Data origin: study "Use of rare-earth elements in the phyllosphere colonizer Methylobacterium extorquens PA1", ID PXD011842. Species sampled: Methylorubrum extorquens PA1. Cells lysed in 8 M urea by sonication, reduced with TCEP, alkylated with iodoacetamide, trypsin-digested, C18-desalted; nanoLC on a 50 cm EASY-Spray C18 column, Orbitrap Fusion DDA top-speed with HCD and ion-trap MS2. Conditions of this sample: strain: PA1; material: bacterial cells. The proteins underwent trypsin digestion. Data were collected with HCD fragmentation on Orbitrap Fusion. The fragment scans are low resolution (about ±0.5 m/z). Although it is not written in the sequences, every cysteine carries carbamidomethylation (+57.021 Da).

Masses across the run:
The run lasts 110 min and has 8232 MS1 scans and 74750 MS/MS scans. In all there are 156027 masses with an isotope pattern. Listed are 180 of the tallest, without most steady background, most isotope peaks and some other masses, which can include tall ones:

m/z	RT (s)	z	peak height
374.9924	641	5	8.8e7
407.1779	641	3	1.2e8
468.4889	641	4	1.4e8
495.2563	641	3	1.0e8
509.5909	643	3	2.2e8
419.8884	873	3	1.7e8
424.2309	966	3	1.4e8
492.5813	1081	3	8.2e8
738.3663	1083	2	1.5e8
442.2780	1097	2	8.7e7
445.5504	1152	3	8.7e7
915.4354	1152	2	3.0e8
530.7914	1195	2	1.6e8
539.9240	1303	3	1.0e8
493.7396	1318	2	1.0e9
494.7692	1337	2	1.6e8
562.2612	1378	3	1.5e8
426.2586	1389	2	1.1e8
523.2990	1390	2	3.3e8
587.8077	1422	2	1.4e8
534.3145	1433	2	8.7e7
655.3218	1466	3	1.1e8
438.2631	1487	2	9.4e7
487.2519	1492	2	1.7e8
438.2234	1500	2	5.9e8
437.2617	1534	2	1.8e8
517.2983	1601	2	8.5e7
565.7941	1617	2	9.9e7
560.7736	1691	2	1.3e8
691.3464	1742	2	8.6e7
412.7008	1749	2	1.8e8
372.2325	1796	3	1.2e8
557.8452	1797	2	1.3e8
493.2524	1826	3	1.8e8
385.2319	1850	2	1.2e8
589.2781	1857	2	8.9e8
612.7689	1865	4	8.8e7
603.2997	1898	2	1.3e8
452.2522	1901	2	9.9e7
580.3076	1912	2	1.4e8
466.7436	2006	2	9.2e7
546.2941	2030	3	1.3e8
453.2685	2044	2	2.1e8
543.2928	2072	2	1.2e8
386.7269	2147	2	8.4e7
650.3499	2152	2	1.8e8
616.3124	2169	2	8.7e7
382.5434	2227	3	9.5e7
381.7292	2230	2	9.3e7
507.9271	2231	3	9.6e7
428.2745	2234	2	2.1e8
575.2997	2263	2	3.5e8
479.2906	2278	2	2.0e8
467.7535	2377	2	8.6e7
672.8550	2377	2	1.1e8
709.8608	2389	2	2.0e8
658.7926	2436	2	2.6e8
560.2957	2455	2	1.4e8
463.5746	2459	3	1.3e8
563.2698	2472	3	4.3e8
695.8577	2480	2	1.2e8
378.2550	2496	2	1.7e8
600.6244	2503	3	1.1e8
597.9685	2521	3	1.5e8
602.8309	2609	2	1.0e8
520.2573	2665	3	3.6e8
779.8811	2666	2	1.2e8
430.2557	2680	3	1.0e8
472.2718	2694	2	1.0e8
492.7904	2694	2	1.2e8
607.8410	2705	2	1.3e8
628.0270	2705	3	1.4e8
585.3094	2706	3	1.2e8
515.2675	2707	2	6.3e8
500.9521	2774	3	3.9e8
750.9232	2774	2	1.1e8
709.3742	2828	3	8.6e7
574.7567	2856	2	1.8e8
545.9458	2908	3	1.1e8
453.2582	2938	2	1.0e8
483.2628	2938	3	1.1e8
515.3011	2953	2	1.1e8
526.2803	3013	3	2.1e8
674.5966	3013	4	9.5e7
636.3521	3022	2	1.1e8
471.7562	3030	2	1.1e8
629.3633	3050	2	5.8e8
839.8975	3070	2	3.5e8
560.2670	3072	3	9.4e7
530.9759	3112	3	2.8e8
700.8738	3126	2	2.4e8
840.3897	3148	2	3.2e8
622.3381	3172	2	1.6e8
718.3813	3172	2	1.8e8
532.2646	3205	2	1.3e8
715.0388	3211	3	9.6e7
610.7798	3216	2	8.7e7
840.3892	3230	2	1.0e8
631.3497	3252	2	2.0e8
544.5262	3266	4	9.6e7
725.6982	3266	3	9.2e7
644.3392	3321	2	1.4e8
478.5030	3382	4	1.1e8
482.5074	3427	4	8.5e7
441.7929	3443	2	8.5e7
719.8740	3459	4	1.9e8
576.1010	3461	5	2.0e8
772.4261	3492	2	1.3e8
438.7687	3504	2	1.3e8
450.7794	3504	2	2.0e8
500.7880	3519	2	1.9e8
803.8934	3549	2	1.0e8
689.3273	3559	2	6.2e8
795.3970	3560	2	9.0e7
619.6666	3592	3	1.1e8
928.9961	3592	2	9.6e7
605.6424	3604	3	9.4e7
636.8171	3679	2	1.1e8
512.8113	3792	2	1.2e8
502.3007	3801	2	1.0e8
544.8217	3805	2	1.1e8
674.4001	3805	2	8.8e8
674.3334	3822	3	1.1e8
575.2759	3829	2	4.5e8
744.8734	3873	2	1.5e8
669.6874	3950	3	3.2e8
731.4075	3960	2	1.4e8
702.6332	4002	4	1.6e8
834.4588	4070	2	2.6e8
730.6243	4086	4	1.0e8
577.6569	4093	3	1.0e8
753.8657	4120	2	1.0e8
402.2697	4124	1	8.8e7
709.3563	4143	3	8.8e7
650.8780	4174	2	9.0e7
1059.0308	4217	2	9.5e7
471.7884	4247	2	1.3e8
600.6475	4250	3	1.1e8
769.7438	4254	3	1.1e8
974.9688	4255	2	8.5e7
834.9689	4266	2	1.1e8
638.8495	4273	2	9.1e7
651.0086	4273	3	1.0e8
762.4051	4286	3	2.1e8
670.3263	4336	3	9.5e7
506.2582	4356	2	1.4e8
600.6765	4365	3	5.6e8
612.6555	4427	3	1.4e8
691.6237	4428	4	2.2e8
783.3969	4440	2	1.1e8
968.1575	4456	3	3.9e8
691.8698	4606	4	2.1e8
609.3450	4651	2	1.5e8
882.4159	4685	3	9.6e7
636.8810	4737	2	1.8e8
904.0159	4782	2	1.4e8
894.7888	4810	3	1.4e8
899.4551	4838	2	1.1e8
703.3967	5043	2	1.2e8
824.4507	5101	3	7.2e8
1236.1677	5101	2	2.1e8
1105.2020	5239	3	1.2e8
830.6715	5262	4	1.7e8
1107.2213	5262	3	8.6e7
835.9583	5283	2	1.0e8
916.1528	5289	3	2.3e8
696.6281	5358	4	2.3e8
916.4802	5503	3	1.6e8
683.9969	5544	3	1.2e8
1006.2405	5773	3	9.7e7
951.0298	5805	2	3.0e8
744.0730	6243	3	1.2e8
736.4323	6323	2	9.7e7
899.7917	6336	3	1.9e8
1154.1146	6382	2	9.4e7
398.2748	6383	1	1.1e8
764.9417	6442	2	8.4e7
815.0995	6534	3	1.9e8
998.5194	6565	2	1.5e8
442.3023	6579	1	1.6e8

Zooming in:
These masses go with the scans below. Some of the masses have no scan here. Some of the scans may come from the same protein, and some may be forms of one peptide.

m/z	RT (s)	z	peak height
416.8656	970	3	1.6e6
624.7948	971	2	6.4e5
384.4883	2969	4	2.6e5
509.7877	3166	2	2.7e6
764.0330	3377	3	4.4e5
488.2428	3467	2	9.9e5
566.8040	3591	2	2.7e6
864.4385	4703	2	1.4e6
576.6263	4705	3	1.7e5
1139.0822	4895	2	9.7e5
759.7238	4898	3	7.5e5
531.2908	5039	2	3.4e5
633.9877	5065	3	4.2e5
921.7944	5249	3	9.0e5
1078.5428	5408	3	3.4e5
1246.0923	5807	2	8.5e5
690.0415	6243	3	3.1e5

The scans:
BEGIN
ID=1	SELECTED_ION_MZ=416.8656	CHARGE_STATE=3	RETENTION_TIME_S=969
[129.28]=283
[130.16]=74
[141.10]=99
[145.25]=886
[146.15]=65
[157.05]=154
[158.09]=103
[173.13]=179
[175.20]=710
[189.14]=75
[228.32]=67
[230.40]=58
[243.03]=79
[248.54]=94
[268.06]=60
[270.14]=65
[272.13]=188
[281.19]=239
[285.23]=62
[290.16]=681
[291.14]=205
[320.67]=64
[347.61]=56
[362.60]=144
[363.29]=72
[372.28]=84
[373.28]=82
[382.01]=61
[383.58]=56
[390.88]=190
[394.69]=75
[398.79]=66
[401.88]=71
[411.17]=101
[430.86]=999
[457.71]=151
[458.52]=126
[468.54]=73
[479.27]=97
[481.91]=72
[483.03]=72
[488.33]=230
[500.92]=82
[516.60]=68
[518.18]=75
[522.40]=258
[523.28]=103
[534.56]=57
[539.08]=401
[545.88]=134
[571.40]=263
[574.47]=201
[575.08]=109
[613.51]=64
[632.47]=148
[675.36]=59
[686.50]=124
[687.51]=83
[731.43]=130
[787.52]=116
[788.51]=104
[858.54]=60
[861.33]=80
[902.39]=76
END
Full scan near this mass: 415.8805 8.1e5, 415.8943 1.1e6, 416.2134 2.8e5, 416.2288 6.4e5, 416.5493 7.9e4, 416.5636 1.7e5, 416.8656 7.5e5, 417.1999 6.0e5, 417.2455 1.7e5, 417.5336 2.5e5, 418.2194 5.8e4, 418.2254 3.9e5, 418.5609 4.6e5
Ranked matches:
- TATDALDRDDR (firm, 99%)
Ion assignments:
145.25  a2
157.05  y1-H2O
173.13  b2
175.20  y1
272.13  y2-H2O
281.19  y4²⁺
290.16  y2
411.17  prec-H2O³⁺
430.86  y7²⁺
488.33  y8²⁺
539.08  y9²⁺
574.47  y10²⁺

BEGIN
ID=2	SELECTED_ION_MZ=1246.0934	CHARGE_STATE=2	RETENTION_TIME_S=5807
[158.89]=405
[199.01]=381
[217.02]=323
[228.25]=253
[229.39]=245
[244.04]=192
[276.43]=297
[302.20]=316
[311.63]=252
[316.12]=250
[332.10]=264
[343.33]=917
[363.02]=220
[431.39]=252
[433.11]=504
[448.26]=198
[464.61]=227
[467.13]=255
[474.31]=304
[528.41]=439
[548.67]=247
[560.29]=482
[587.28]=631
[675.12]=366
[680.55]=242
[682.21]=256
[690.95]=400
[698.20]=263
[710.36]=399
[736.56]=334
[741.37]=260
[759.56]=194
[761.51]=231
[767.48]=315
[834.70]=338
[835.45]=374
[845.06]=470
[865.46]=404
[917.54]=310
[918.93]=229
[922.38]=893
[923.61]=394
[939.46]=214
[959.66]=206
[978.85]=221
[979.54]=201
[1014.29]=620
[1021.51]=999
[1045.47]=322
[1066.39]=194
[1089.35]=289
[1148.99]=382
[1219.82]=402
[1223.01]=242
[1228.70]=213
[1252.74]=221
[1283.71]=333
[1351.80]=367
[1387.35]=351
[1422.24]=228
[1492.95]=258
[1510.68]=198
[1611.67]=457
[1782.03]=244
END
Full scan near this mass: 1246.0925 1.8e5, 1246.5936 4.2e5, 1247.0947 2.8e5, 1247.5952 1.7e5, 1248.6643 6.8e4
Ranked matches:
- FATDQFGLTNLYVVGYDEDPAR (good, 90%)
Ion assignments:
228.25  y2-H2O
302.20  b3-H2O
343.33  y3
587.28  y5
682.21  a6
710.36  b6
767.48  b7
865.46  y7
922.38  y8
1021.51  y9
1283.71  y11
1510.68  y13
1611.67  y14
1782.03  y16

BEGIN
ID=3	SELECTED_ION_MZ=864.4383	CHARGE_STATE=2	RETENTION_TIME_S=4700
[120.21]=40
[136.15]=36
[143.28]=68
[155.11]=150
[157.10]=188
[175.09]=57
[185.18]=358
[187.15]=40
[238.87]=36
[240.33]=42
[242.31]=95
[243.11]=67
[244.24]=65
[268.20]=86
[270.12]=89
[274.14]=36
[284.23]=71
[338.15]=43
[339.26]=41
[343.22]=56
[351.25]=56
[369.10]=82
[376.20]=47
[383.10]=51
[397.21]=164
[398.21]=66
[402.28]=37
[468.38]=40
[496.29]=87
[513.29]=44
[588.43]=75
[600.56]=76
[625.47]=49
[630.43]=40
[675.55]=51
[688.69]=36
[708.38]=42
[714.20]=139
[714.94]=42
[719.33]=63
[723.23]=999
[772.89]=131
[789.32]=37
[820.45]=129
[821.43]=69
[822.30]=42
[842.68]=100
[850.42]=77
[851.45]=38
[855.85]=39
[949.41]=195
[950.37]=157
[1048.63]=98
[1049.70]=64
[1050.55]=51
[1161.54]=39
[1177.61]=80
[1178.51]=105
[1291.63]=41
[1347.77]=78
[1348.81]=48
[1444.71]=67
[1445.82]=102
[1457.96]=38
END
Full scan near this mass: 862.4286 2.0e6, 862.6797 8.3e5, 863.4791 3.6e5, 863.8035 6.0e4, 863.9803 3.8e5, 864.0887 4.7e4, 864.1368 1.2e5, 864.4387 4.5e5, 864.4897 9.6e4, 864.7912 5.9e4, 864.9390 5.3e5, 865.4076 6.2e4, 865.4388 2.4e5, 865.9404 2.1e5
Ranked matches:
- AIVPGLEVETMSYYR (firm, 99%)
Ion assignments:
136.15  immonium Y
157.10  a2 or y1-H2O
175.09  y1
185.18  b2
284.23  b3
338.15  y2
588.43  y4
714.20  y12-H2O²⁺
719.33  y5
723.23  y12²⁺
820.45  y6
821.43  y6 isotope
949.41  y7
1048.63  y8
1049.70  y8 isotope
1177.61  y9
1347.77  y11
1348.81  y11 isotope
1444.71  y12

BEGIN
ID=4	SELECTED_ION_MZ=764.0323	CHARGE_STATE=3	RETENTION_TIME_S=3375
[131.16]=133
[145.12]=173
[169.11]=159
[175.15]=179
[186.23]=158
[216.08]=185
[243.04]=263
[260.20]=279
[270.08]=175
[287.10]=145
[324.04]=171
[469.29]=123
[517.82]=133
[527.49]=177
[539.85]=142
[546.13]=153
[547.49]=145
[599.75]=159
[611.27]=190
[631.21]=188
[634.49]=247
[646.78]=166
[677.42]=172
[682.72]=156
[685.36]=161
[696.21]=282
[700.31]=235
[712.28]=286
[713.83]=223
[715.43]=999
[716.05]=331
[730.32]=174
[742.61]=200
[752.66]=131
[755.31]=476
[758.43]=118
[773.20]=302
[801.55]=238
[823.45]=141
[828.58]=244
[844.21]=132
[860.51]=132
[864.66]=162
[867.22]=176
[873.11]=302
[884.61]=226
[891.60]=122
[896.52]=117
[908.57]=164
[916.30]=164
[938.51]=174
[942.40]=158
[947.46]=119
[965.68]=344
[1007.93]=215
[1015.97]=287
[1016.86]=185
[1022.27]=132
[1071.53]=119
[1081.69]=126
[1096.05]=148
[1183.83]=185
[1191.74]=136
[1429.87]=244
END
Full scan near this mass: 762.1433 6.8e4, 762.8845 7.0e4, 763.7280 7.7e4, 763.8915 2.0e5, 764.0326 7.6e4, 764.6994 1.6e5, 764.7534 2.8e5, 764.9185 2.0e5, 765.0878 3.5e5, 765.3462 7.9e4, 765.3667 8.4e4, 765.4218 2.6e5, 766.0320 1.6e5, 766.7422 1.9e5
Ranked matches:
- MQTNAVTDPAAKDALEEMQAR (firm, 99%)
Ion assignments:
175.15  y1
260.20  b2
634.49  y5
715.43  y13²⁺
755.31  b15-H2O²⁺
758.43  prec-H2O³⁺
773.20  y14²⁺
823.45  y15²⁺
873.11  y16²⁺
884.61  b17-H2O²⁺
908.57  y17²⁺
947.46  y8
965.68  y18²⁺
1015.97  y19²⁺
1429.87  y13

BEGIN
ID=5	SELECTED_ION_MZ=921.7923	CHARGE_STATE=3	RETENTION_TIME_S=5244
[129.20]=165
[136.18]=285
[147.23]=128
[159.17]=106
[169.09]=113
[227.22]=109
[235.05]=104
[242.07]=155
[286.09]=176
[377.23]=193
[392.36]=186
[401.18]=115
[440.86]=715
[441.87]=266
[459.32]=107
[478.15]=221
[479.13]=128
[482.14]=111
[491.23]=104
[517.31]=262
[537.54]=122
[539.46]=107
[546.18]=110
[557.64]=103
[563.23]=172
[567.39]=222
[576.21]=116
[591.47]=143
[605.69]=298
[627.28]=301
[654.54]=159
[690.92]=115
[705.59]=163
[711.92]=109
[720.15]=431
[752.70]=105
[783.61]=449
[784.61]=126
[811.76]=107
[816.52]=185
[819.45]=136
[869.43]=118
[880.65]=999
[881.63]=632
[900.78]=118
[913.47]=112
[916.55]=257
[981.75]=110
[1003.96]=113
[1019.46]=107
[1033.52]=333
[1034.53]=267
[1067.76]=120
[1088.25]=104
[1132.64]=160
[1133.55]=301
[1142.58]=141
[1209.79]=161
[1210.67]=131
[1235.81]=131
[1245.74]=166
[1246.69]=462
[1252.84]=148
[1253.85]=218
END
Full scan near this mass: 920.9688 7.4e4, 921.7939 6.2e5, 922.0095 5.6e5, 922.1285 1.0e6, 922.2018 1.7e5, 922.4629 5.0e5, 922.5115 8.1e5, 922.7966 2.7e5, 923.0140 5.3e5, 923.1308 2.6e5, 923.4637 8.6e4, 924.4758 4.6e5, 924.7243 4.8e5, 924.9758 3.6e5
Ranked matches:
- DRLEEAGFDVLYVDCTPPGGGIGVVK (good, 90%)
Ion assignments:
129.20  y1-H2O
136.18  immonium Y
147.23  y1
392.36  y9²⁺
440.86  y10²⁺
517.31  b9²⁺
783.61  y9
784.61  y9 isotope
816.52  y16²⁺
880.65  y10
881.63  y10 isotope
981.75  y11
1033.52  b9
1034.53  b9 isotope
1132.64  b10
1245.74  b11
1246.69  y24²⁺

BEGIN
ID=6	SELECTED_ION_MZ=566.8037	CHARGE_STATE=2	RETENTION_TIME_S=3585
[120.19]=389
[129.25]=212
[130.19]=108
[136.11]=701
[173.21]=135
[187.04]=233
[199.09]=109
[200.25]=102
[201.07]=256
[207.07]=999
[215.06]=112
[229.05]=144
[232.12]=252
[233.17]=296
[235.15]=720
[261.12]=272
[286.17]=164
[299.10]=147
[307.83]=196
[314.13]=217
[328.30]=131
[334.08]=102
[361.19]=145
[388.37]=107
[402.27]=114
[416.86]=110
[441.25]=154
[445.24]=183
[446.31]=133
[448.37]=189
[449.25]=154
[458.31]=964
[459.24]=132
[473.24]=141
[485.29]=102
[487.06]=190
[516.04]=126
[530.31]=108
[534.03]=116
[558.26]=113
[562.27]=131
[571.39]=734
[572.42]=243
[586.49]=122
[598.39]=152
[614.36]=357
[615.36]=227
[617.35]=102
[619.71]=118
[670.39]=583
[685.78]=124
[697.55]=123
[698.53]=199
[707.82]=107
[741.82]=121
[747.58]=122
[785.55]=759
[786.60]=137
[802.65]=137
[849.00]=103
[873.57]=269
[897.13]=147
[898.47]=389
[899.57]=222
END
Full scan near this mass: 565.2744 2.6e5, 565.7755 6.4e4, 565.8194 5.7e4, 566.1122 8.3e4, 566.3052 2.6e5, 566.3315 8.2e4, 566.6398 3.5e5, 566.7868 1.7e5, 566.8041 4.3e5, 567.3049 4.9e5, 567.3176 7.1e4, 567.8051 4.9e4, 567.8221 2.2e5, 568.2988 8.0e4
Ranked matches:
- AYLDVLPEGR (firm, 99%)
Ion assignments:
136.11  immonium Y
207.07  a2
232.12  y2
235.15  b2
286.17  y5²⁺
361.19  y3
445.24  b4-H2O
458.31  y4
459.24  y4 isotope
562.27  b5
571.39  y5
572.42  y5 isotope
670.39  y6
785.55  y7
786.60  y7 isotope
898.47  y8
899.57  y8 isotope

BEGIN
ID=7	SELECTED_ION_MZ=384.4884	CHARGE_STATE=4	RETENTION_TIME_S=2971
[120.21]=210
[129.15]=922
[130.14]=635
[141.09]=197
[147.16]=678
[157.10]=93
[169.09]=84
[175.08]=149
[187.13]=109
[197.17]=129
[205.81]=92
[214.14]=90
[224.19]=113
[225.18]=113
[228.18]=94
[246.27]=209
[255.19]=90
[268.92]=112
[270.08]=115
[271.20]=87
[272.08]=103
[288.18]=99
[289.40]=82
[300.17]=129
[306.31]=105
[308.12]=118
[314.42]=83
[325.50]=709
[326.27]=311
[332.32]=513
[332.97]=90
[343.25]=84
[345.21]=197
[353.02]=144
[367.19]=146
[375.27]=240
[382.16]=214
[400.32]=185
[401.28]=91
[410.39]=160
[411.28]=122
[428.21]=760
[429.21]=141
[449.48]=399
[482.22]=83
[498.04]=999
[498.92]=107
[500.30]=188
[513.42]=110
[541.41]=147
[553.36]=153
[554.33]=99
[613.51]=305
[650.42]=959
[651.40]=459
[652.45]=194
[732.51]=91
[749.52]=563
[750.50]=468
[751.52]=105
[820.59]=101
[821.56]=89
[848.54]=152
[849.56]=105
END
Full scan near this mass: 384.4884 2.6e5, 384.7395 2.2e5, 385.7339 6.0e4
Ranked matches:
- KIEGLPARLPDVVK (good, 90%)
Ion assignments:
129.15  y1-H2O
147.16  y1
214.14  a2
224.19  b2-H2O
225.18  b2-NH3
228.18  y2-H2O
246.27  y2
332.32  y9³⁺
343.25  a3
345.21  y3
428.21  b4
429.21  b4 isotope
449.48  y8²⁺
498.04  y9²⁺
541.41  b5

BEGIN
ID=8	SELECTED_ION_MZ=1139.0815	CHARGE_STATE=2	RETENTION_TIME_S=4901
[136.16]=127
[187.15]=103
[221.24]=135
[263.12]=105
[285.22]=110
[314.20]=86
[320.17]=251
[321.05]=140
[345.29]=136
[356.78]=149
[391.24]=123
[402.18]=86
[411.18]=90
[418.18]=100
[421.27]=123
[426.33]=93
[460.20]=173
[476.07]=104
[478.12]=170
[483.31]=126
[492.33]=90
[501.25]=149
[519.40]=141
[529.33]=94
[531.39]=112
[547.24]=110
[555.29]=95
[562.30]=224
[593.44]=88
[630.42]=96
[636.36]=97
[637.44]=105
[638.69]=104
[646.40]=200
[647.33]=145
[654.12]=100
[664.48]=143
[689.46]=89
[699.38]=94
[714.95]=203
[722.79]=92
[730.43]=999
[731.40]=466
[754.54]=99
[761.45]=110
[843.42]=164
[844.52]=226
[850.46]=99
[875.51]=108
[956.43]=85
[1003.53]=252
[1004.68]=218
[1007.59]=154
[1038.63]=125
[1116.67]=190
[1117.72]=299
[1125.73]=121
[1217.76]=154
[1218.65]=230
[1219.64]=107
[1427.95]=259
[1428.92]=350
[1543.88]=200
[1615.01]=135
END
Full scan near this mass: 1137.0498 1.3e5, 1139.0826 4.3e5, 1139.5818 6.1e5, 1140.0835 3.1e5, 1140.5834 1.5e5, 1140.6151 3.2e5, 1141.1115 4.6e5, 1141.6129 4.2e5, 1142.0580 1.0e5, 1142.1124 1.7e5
Ranked matches:
- VYGASSVADPLTLCLPAGSSVGR (firm, 99%)
Ion assignments:
136.16  immonium Y
263.12  b2
314.20  y3-NH3
320.17  b3
391.24  b4
418.18  y4
460.20  b5-H2O
478.12  b5
547.24  b6-H2O
562.30  y6
636.36  a7
646.40  b7-H2O
664.48  b7
730.43  y8
731.40  y8 isotope
843.42  y9
850.46  b9
1003.53  y10
1116.67  y11
1217.76  y12
1427.95  y14

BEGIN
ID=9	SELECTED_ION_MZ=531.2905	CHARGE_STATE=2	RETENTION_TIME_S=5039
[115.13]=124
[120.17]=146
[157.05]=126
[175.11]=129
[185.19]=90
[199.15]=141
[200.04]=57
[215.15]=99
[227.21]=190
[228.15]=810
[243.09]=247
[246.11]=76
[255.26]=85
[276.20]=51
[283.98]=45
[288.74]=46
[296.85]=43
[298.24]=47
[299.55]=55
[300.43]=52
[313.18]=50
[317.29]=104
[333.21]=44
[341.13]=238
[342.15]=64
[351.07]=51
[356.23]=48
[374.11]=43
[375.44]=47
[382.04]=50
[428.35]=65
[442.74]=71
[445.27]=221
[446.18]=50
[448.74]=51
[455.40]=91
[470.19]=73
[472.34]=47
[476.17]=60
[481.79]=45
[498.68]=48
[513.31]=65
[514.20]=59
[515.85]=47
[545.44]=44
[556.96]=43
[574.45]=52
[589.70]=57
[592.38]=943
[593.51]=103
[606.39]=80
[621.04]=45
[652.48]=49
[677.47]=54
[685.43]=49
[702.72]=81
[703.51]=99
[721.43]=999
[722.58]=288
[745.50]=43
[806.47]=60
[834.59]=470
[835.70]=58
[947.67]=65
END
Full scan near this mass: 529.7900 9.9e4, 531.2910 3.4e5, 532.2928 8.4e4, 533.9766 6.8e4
Ranked matches:
- [Carbamyl]-ALLEFQAAR (good, 90%)
Ion assignments:
115.13  b1
120.17  immonium F
157.05  y1-H2O
175.11  y1
228.15  b2
246.11  y2
313.18  a3
317.29  y3
341.13  b3
445.27  y4
446.18  y4 isotope
470.19  b4
592.38  y5
593.51  y5 isotope
703.51  y6-H2O
721.43  y6
722.58  y6 isotope
745.50  b6
834.59  y7
835.70  y7 isotope
947.67  y8

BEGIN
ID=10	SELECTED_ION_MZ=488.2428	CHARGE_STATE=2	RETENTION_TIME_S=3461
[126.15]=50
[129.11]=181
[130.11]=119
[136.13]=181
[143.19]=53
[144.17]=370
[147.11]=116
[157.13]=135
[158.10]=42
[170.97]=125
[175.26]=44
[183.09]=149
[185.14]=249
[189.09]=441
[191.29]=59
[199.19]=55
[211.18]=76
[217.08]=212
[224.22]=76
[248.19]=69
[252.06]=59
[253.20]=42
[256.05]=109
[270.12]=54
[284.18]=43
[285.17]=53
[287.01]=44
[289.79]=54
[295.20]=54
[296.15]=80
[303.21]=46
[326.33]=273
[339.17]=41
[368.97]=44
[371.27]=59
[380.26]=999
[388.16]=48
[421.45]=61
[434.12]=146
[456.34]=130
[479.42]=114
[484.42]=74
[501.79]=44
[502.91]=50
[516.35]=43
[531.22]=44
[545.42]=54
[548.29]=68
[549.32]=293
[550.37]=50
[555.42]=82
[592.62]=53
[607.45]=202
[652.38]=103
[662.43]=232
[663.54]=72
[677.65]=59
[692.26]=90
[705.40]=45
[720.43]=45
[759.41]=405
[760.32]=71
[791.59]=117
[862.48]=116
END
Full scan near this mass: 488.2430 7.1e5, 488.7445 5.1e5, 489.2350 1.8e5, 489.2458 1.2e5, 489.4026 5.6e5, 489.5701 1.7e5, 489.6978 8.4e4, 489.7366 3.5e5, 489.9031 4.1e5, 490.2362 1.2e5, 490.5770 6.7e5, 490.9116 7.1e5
Ranked matches:
- DTPLDWTK (firm, 98%)
Ion assignments:
129.11  y1-H2O
147.11  y1
189.09  a2
199.19  b2-H2O
217.08  b2
248.19  y2
296.15  b3-H2O
380.26  y6²⁺
434.12  y3
479.42  prec-H2O²⁺
531.22  y4-H2O
549.32  y4
550.37  y4 isotope
662.43  y5
663.54  y5 isotope
759.41  y6
760.32  y6 isotope

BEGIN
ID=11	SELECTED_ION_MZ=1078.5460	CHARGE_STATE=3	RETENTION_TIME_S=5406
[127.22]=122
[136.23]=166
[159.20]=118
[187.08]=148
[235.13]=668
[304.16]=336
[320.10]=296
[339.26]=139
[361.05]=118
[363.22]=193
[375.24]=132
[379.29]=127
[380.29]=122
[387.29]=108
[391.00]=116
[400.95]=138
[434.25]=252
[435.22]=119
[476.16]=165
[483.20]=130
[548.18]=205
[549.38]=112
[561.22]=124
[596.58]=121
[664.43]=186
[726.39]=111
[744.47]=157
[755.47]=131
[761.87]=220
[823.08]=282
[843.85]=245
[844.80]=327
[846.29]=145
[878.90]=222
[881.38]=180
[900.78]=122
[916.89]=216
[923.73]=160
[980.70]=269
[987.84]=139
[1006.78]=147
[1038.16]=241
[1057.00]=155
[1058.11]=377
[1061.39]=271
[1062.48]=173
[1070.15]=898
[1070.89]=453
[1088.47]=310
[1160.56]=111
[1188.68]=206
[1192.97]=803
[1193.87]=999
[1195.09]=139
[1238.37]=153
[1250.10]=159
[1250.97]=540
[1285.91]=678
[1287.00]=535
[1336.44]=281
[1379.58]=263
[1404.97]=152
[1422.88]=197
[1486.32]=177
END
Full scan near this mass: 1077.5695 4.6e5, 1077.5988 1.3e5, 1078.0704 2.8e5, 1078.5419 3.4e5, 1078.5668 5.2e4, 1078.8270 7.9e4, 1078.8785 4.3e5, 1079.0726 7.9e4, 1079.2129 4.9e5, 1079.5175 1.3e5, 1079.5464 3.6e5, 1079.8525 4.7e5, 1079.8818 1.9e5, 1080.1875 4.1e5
Ranked matches:
- VYGASSVADPLTLCLPAGSSVGRDTPLDWTK (good, 90%)
Ion assignments:
136.23  immonium Y
159.20  immonium W
235.13  a2
320.10  b3
363.22  a4
434.25  y3
664.43  b7
823.08  b16²⁺
843.85  y16²⁺
900.78  y17²⁺
980.70  y18²⁺
1188.68  y10
1192.97  y22²⁺
1238.37  b25²⁺
1250.10  y23²⁺
1285.91  y24²⁺
1486.32  y29²⁺

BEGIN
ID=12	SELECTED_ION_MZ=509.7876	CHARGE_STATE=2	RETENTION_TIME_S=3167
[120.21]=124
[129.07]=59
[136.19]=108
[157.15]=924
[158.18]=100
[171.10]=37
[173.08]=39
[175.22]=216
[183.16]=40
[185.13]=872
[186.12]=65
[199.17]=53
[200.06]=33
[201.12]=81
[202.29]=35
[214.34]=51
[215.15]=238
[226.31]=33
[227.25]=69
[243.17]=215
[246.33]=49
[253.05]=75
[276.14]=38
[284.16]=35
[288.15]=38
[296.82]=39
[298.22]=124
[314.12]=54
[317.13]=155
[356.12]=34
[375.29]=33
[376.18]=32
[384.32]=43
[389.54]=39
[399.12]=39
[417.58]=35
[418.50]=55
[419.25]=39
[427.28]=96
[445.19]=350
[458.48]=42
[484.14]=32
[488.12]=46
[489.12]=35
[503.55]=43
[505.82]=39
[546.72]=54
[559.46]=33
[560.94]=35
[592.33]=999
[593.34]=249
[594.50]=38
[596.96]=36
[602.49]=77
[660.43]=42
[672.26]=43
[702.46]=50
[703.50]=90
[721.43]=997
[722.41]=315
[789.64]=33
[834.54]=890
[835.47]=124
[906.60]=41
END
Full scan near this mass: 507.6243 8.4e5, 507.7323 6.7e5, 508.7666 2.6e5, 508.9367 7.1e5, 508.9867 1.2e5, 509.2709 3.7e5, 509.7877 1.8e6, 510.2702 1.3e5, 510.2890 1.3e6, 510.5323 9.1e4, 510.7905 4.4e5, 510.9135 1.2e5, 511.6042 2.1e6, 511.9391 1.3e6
Relative to scan 9, this peptide measures about 43.01 Da lighter. Recurring here: that scan's y1, y2, y3, y4, y5, y6 and y7. Moved by the same mass: scan 9's b2 to 185.13, b3 to 298.22, b4 to 427.28, b6 to 702.46.
Ranked matches:
- ALLEFQAAR (firm, 99%)
Ion assignments:
120.21  immonium F
157.15  a2
175.22  y1
185.13  b2
246.33  y2
298.22  b3
317.13  y3
427.28  b4
445.19  y4
592.33  y5
593.34  y5 isotope
702.46  b6
703.50  y6-H2O
721.43  y6
722.41  y6 isotope
834.54  y7
835.47  y7 isotope

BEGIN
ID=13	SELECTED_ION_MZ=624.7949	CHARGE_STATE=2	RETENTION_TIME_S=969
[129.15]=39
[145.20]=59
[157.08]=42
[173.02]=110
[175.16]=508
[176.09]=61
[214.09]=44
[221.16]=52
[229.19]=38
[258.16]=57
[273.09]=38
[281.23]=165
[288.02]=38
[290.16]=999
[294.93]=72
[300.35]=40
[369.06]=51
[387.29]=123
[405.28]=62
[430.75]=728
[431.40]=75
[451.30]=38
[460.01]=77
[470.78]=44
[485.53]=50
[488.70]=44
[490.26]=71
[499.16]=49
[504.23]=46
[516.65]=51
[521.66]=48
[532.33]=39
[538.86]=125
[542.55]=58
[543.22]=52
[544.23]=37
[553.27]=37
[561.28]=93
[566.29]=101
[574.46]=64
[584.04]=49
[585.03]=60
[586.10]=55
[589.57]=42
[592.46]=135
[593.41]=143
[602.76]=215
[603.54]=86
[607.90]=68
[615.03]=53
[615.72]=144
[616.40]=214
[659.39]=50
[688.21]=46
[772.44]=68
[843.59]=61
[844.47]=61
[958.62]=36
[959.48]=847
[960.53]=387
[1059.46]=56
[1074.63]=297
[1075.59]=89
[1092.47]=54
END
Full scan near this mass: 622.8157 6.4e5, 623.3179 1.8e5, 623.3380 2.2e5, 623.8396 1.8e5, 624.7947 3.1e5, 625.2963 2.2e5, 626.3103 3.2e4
Same neutral mass as scan 1, in a different charge state and at about the same time. Shared peaks include that scan's b2, y1, y2, y7²⁺ and y9²⁺.
Ranked matches:
- TATDALDRDDR (firm, 99%)
Ion assignments:
145.20  a2
157.08  y1-H2O
173.02  b2
175.16  y1
273.09  y2-NH3
290.16  y2
405.28  y3
430.75  y7²⁺
538.86  y9²⁺
543.22  y4-H2O
561.28  y4
615.72  prec-H2O²⁺
688.21  b7
772.44  y6-NH3
844.47  b8
959.48  b9
960.53  b9 isotope
1059.46  y9-NH3
1074.63  b10
1075.59  b10 isotope

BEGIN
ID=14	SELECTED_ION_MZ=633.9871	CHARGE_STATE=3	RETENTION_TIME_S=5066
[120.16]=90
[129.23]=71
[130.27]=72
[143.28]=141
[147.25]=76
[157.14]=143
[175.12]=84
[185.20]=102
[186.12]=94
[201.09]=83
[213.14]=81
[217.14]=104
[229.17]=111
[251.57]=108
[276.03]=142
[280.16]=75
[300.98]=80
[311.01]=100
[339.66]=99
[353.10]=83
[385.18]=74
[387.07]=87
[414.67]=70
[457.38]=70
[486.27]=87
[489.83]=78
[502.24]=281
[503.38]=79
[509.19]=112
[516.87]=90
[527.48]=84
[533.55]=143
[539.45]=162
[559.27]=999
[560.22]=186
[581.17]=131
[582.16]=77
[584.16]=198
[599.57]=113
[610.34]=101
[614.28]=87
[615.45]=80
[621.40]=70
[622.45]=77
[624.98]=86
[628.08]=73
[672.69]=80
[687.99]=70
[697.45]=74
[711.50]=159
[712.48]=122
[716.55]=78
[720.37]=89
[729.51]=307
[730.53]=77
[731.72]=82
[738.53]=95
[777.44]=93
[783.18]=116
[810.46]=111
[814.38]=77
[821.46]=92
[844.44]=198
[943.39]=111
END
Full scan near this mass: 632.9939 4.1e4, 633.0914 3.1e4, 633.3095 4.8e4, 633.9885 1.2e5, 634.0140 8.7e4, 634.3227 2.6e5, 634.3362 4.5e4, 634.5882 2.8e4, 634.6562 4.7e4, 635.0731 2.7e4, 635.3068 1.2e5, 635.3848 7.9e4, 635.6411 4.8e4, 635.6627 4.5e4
Ranked matches:
- ALDQGVMLDLDGIGPETR (firm, 99%)
Ion assignments:
157.14  a2 or y1-H2O
175.12  y1
185.20  b2
276.03  y2
280.16  y5²⁺
502.24  y4
503.38  y4 isotope
559.27  y5
560.22  y5 isotope
584.16  b6
628.08  prec-H2O³⁺
697.45  b7-H2O
729.51  y7
730.53  y7 isotope
810.46  b8-H2O
844.44  y8
943.39  b9

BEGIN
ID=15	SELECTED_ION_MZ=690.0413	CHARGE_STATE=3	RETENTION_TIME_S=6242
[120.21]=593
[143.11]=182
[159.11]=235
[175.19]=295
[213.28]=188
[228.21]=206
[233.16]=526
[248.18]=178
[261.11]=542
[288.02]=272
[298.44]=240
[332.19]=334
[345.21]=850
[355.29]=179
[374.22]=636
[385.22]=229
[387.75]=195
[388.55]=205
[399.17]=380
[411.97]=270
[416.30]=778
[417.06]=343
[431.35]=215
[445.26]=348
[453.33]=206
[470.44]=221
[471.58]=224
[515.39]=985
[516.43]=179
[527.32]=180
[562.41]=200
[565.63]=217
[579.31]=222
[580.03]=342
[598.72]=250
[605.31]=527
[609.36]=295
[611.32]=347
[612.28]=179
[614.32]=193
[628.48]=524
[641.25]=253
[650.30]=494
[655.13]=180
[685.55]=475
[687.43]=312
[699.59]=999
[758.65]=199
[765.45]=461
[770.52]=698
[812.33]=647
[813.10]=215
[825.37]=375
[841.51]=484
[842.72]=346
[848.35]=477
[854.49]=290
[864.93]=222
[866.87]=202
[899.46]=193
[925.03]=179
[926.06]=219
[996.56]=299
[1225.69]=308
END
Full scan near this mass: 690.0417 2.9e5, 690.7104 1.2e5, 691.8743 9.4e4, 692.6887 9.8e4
Ranked matches:
- FLIAPGEDPDTAAAALVAGLR (firm, 99%)
Ion assignments:
120.21  immonium F
175.19  y1
233.16  a2
261.11  b2
345.21  y3
374.22  b3
416.30  y4
445.26  b4
515.39  y5
516.43  y5 isotope
605.31  b12-H2O²⁺
614.32  b12²⁺
628.48  y6
650.30  b13²⁺
685.55  b14²⁺
699.59  y7
770.52  y8
812.33  y17²⁺
841.51  y9
848.35  y18²⁺
996.56  y11-NH3
1225.69  y13

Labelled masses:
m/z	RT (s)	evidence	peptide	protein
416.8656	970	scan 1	TATDALDRDDR	YcaO-like family protein (A0AAX3WAH0)
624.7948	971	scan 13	TATDALDRDDR	YcaO-like family protein (A0AAX3WAH0)
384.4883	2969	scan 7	KIEGLPARLPDVVK	YcaO-like family protein (A0AAX3WAH0)
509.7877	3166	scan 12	ALLEFQAAR	YcaO-like family protein (A0AAX3WAH0)
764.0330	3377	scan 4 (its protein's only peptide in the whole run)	MQTNAVTDPAAKDALEEMQAR	histidine kinase (A0A1S1P8N6) (rests on one peptide)
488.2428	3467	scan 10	DTPLDWTK	YcaO-like family protein (A0AAX3WAH0)
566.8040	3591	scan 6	AYLDVLPEGR	YcaO-like family protein (A0AAX3WAH0)
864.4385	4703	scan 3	AIVPGLEVETMSYYR	YcaO-like family protein (A0AAX3WAH0)
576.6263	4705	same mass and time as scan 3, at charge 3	AIVPGLEVETMSYYR	YcaO-like family protein (A0AAX3WAH0)
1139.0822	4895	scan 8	VYGASSVADPLTLCLPAGSSVGR	YcaO-like family protein (A0AAX3WAH0)
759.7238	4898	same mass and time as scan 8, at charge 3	VYGASSVADPLTLCLPAGSSVGR	YcaO-like family protein (A0AAX3WAH0)
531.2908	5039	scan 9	[Carbamyl]-ALLEFQAAR	YcaO-like family protein (A0AAX3WAH0)
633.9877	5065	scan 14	ALDQGVMLDLDGIGPETR	YcaO-like family protein (A0AAX3WAH0)
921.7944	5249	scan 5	DRLEEAGFDVLYVDCTPPGGGIGVVK	YcaO-like family protein (A0AAX3WAH0)
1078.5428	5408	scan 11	VYGASSVADPLTLCLPAGSSVGRDTPLDWTK	YcaO-like family protein (A0AAX3WAH0)
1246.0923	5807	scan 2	FATDQFGLTNLYVVGYDEDPAR	YcaO-like family protein (A0AAX3WAH0)
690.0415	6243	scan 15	FLIAPGEDPDTAAAALVAGLR	GNAT family N-acetyltransferase (A0A1S1P1D9)

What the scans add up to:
- Scans 1, 2, 3, 5, 6, 7, 8, 9, 10, 11, 12, 13 and 14: 11 peptides of YcaO-like family protein (KEC54_15110, A0AAX3WAH0, Methylorubrum extorquens). These scans cover residues 2-12, 31-54, 136-166, 234-251, 268-289, 314-322 and 414-454 of its 539 residues.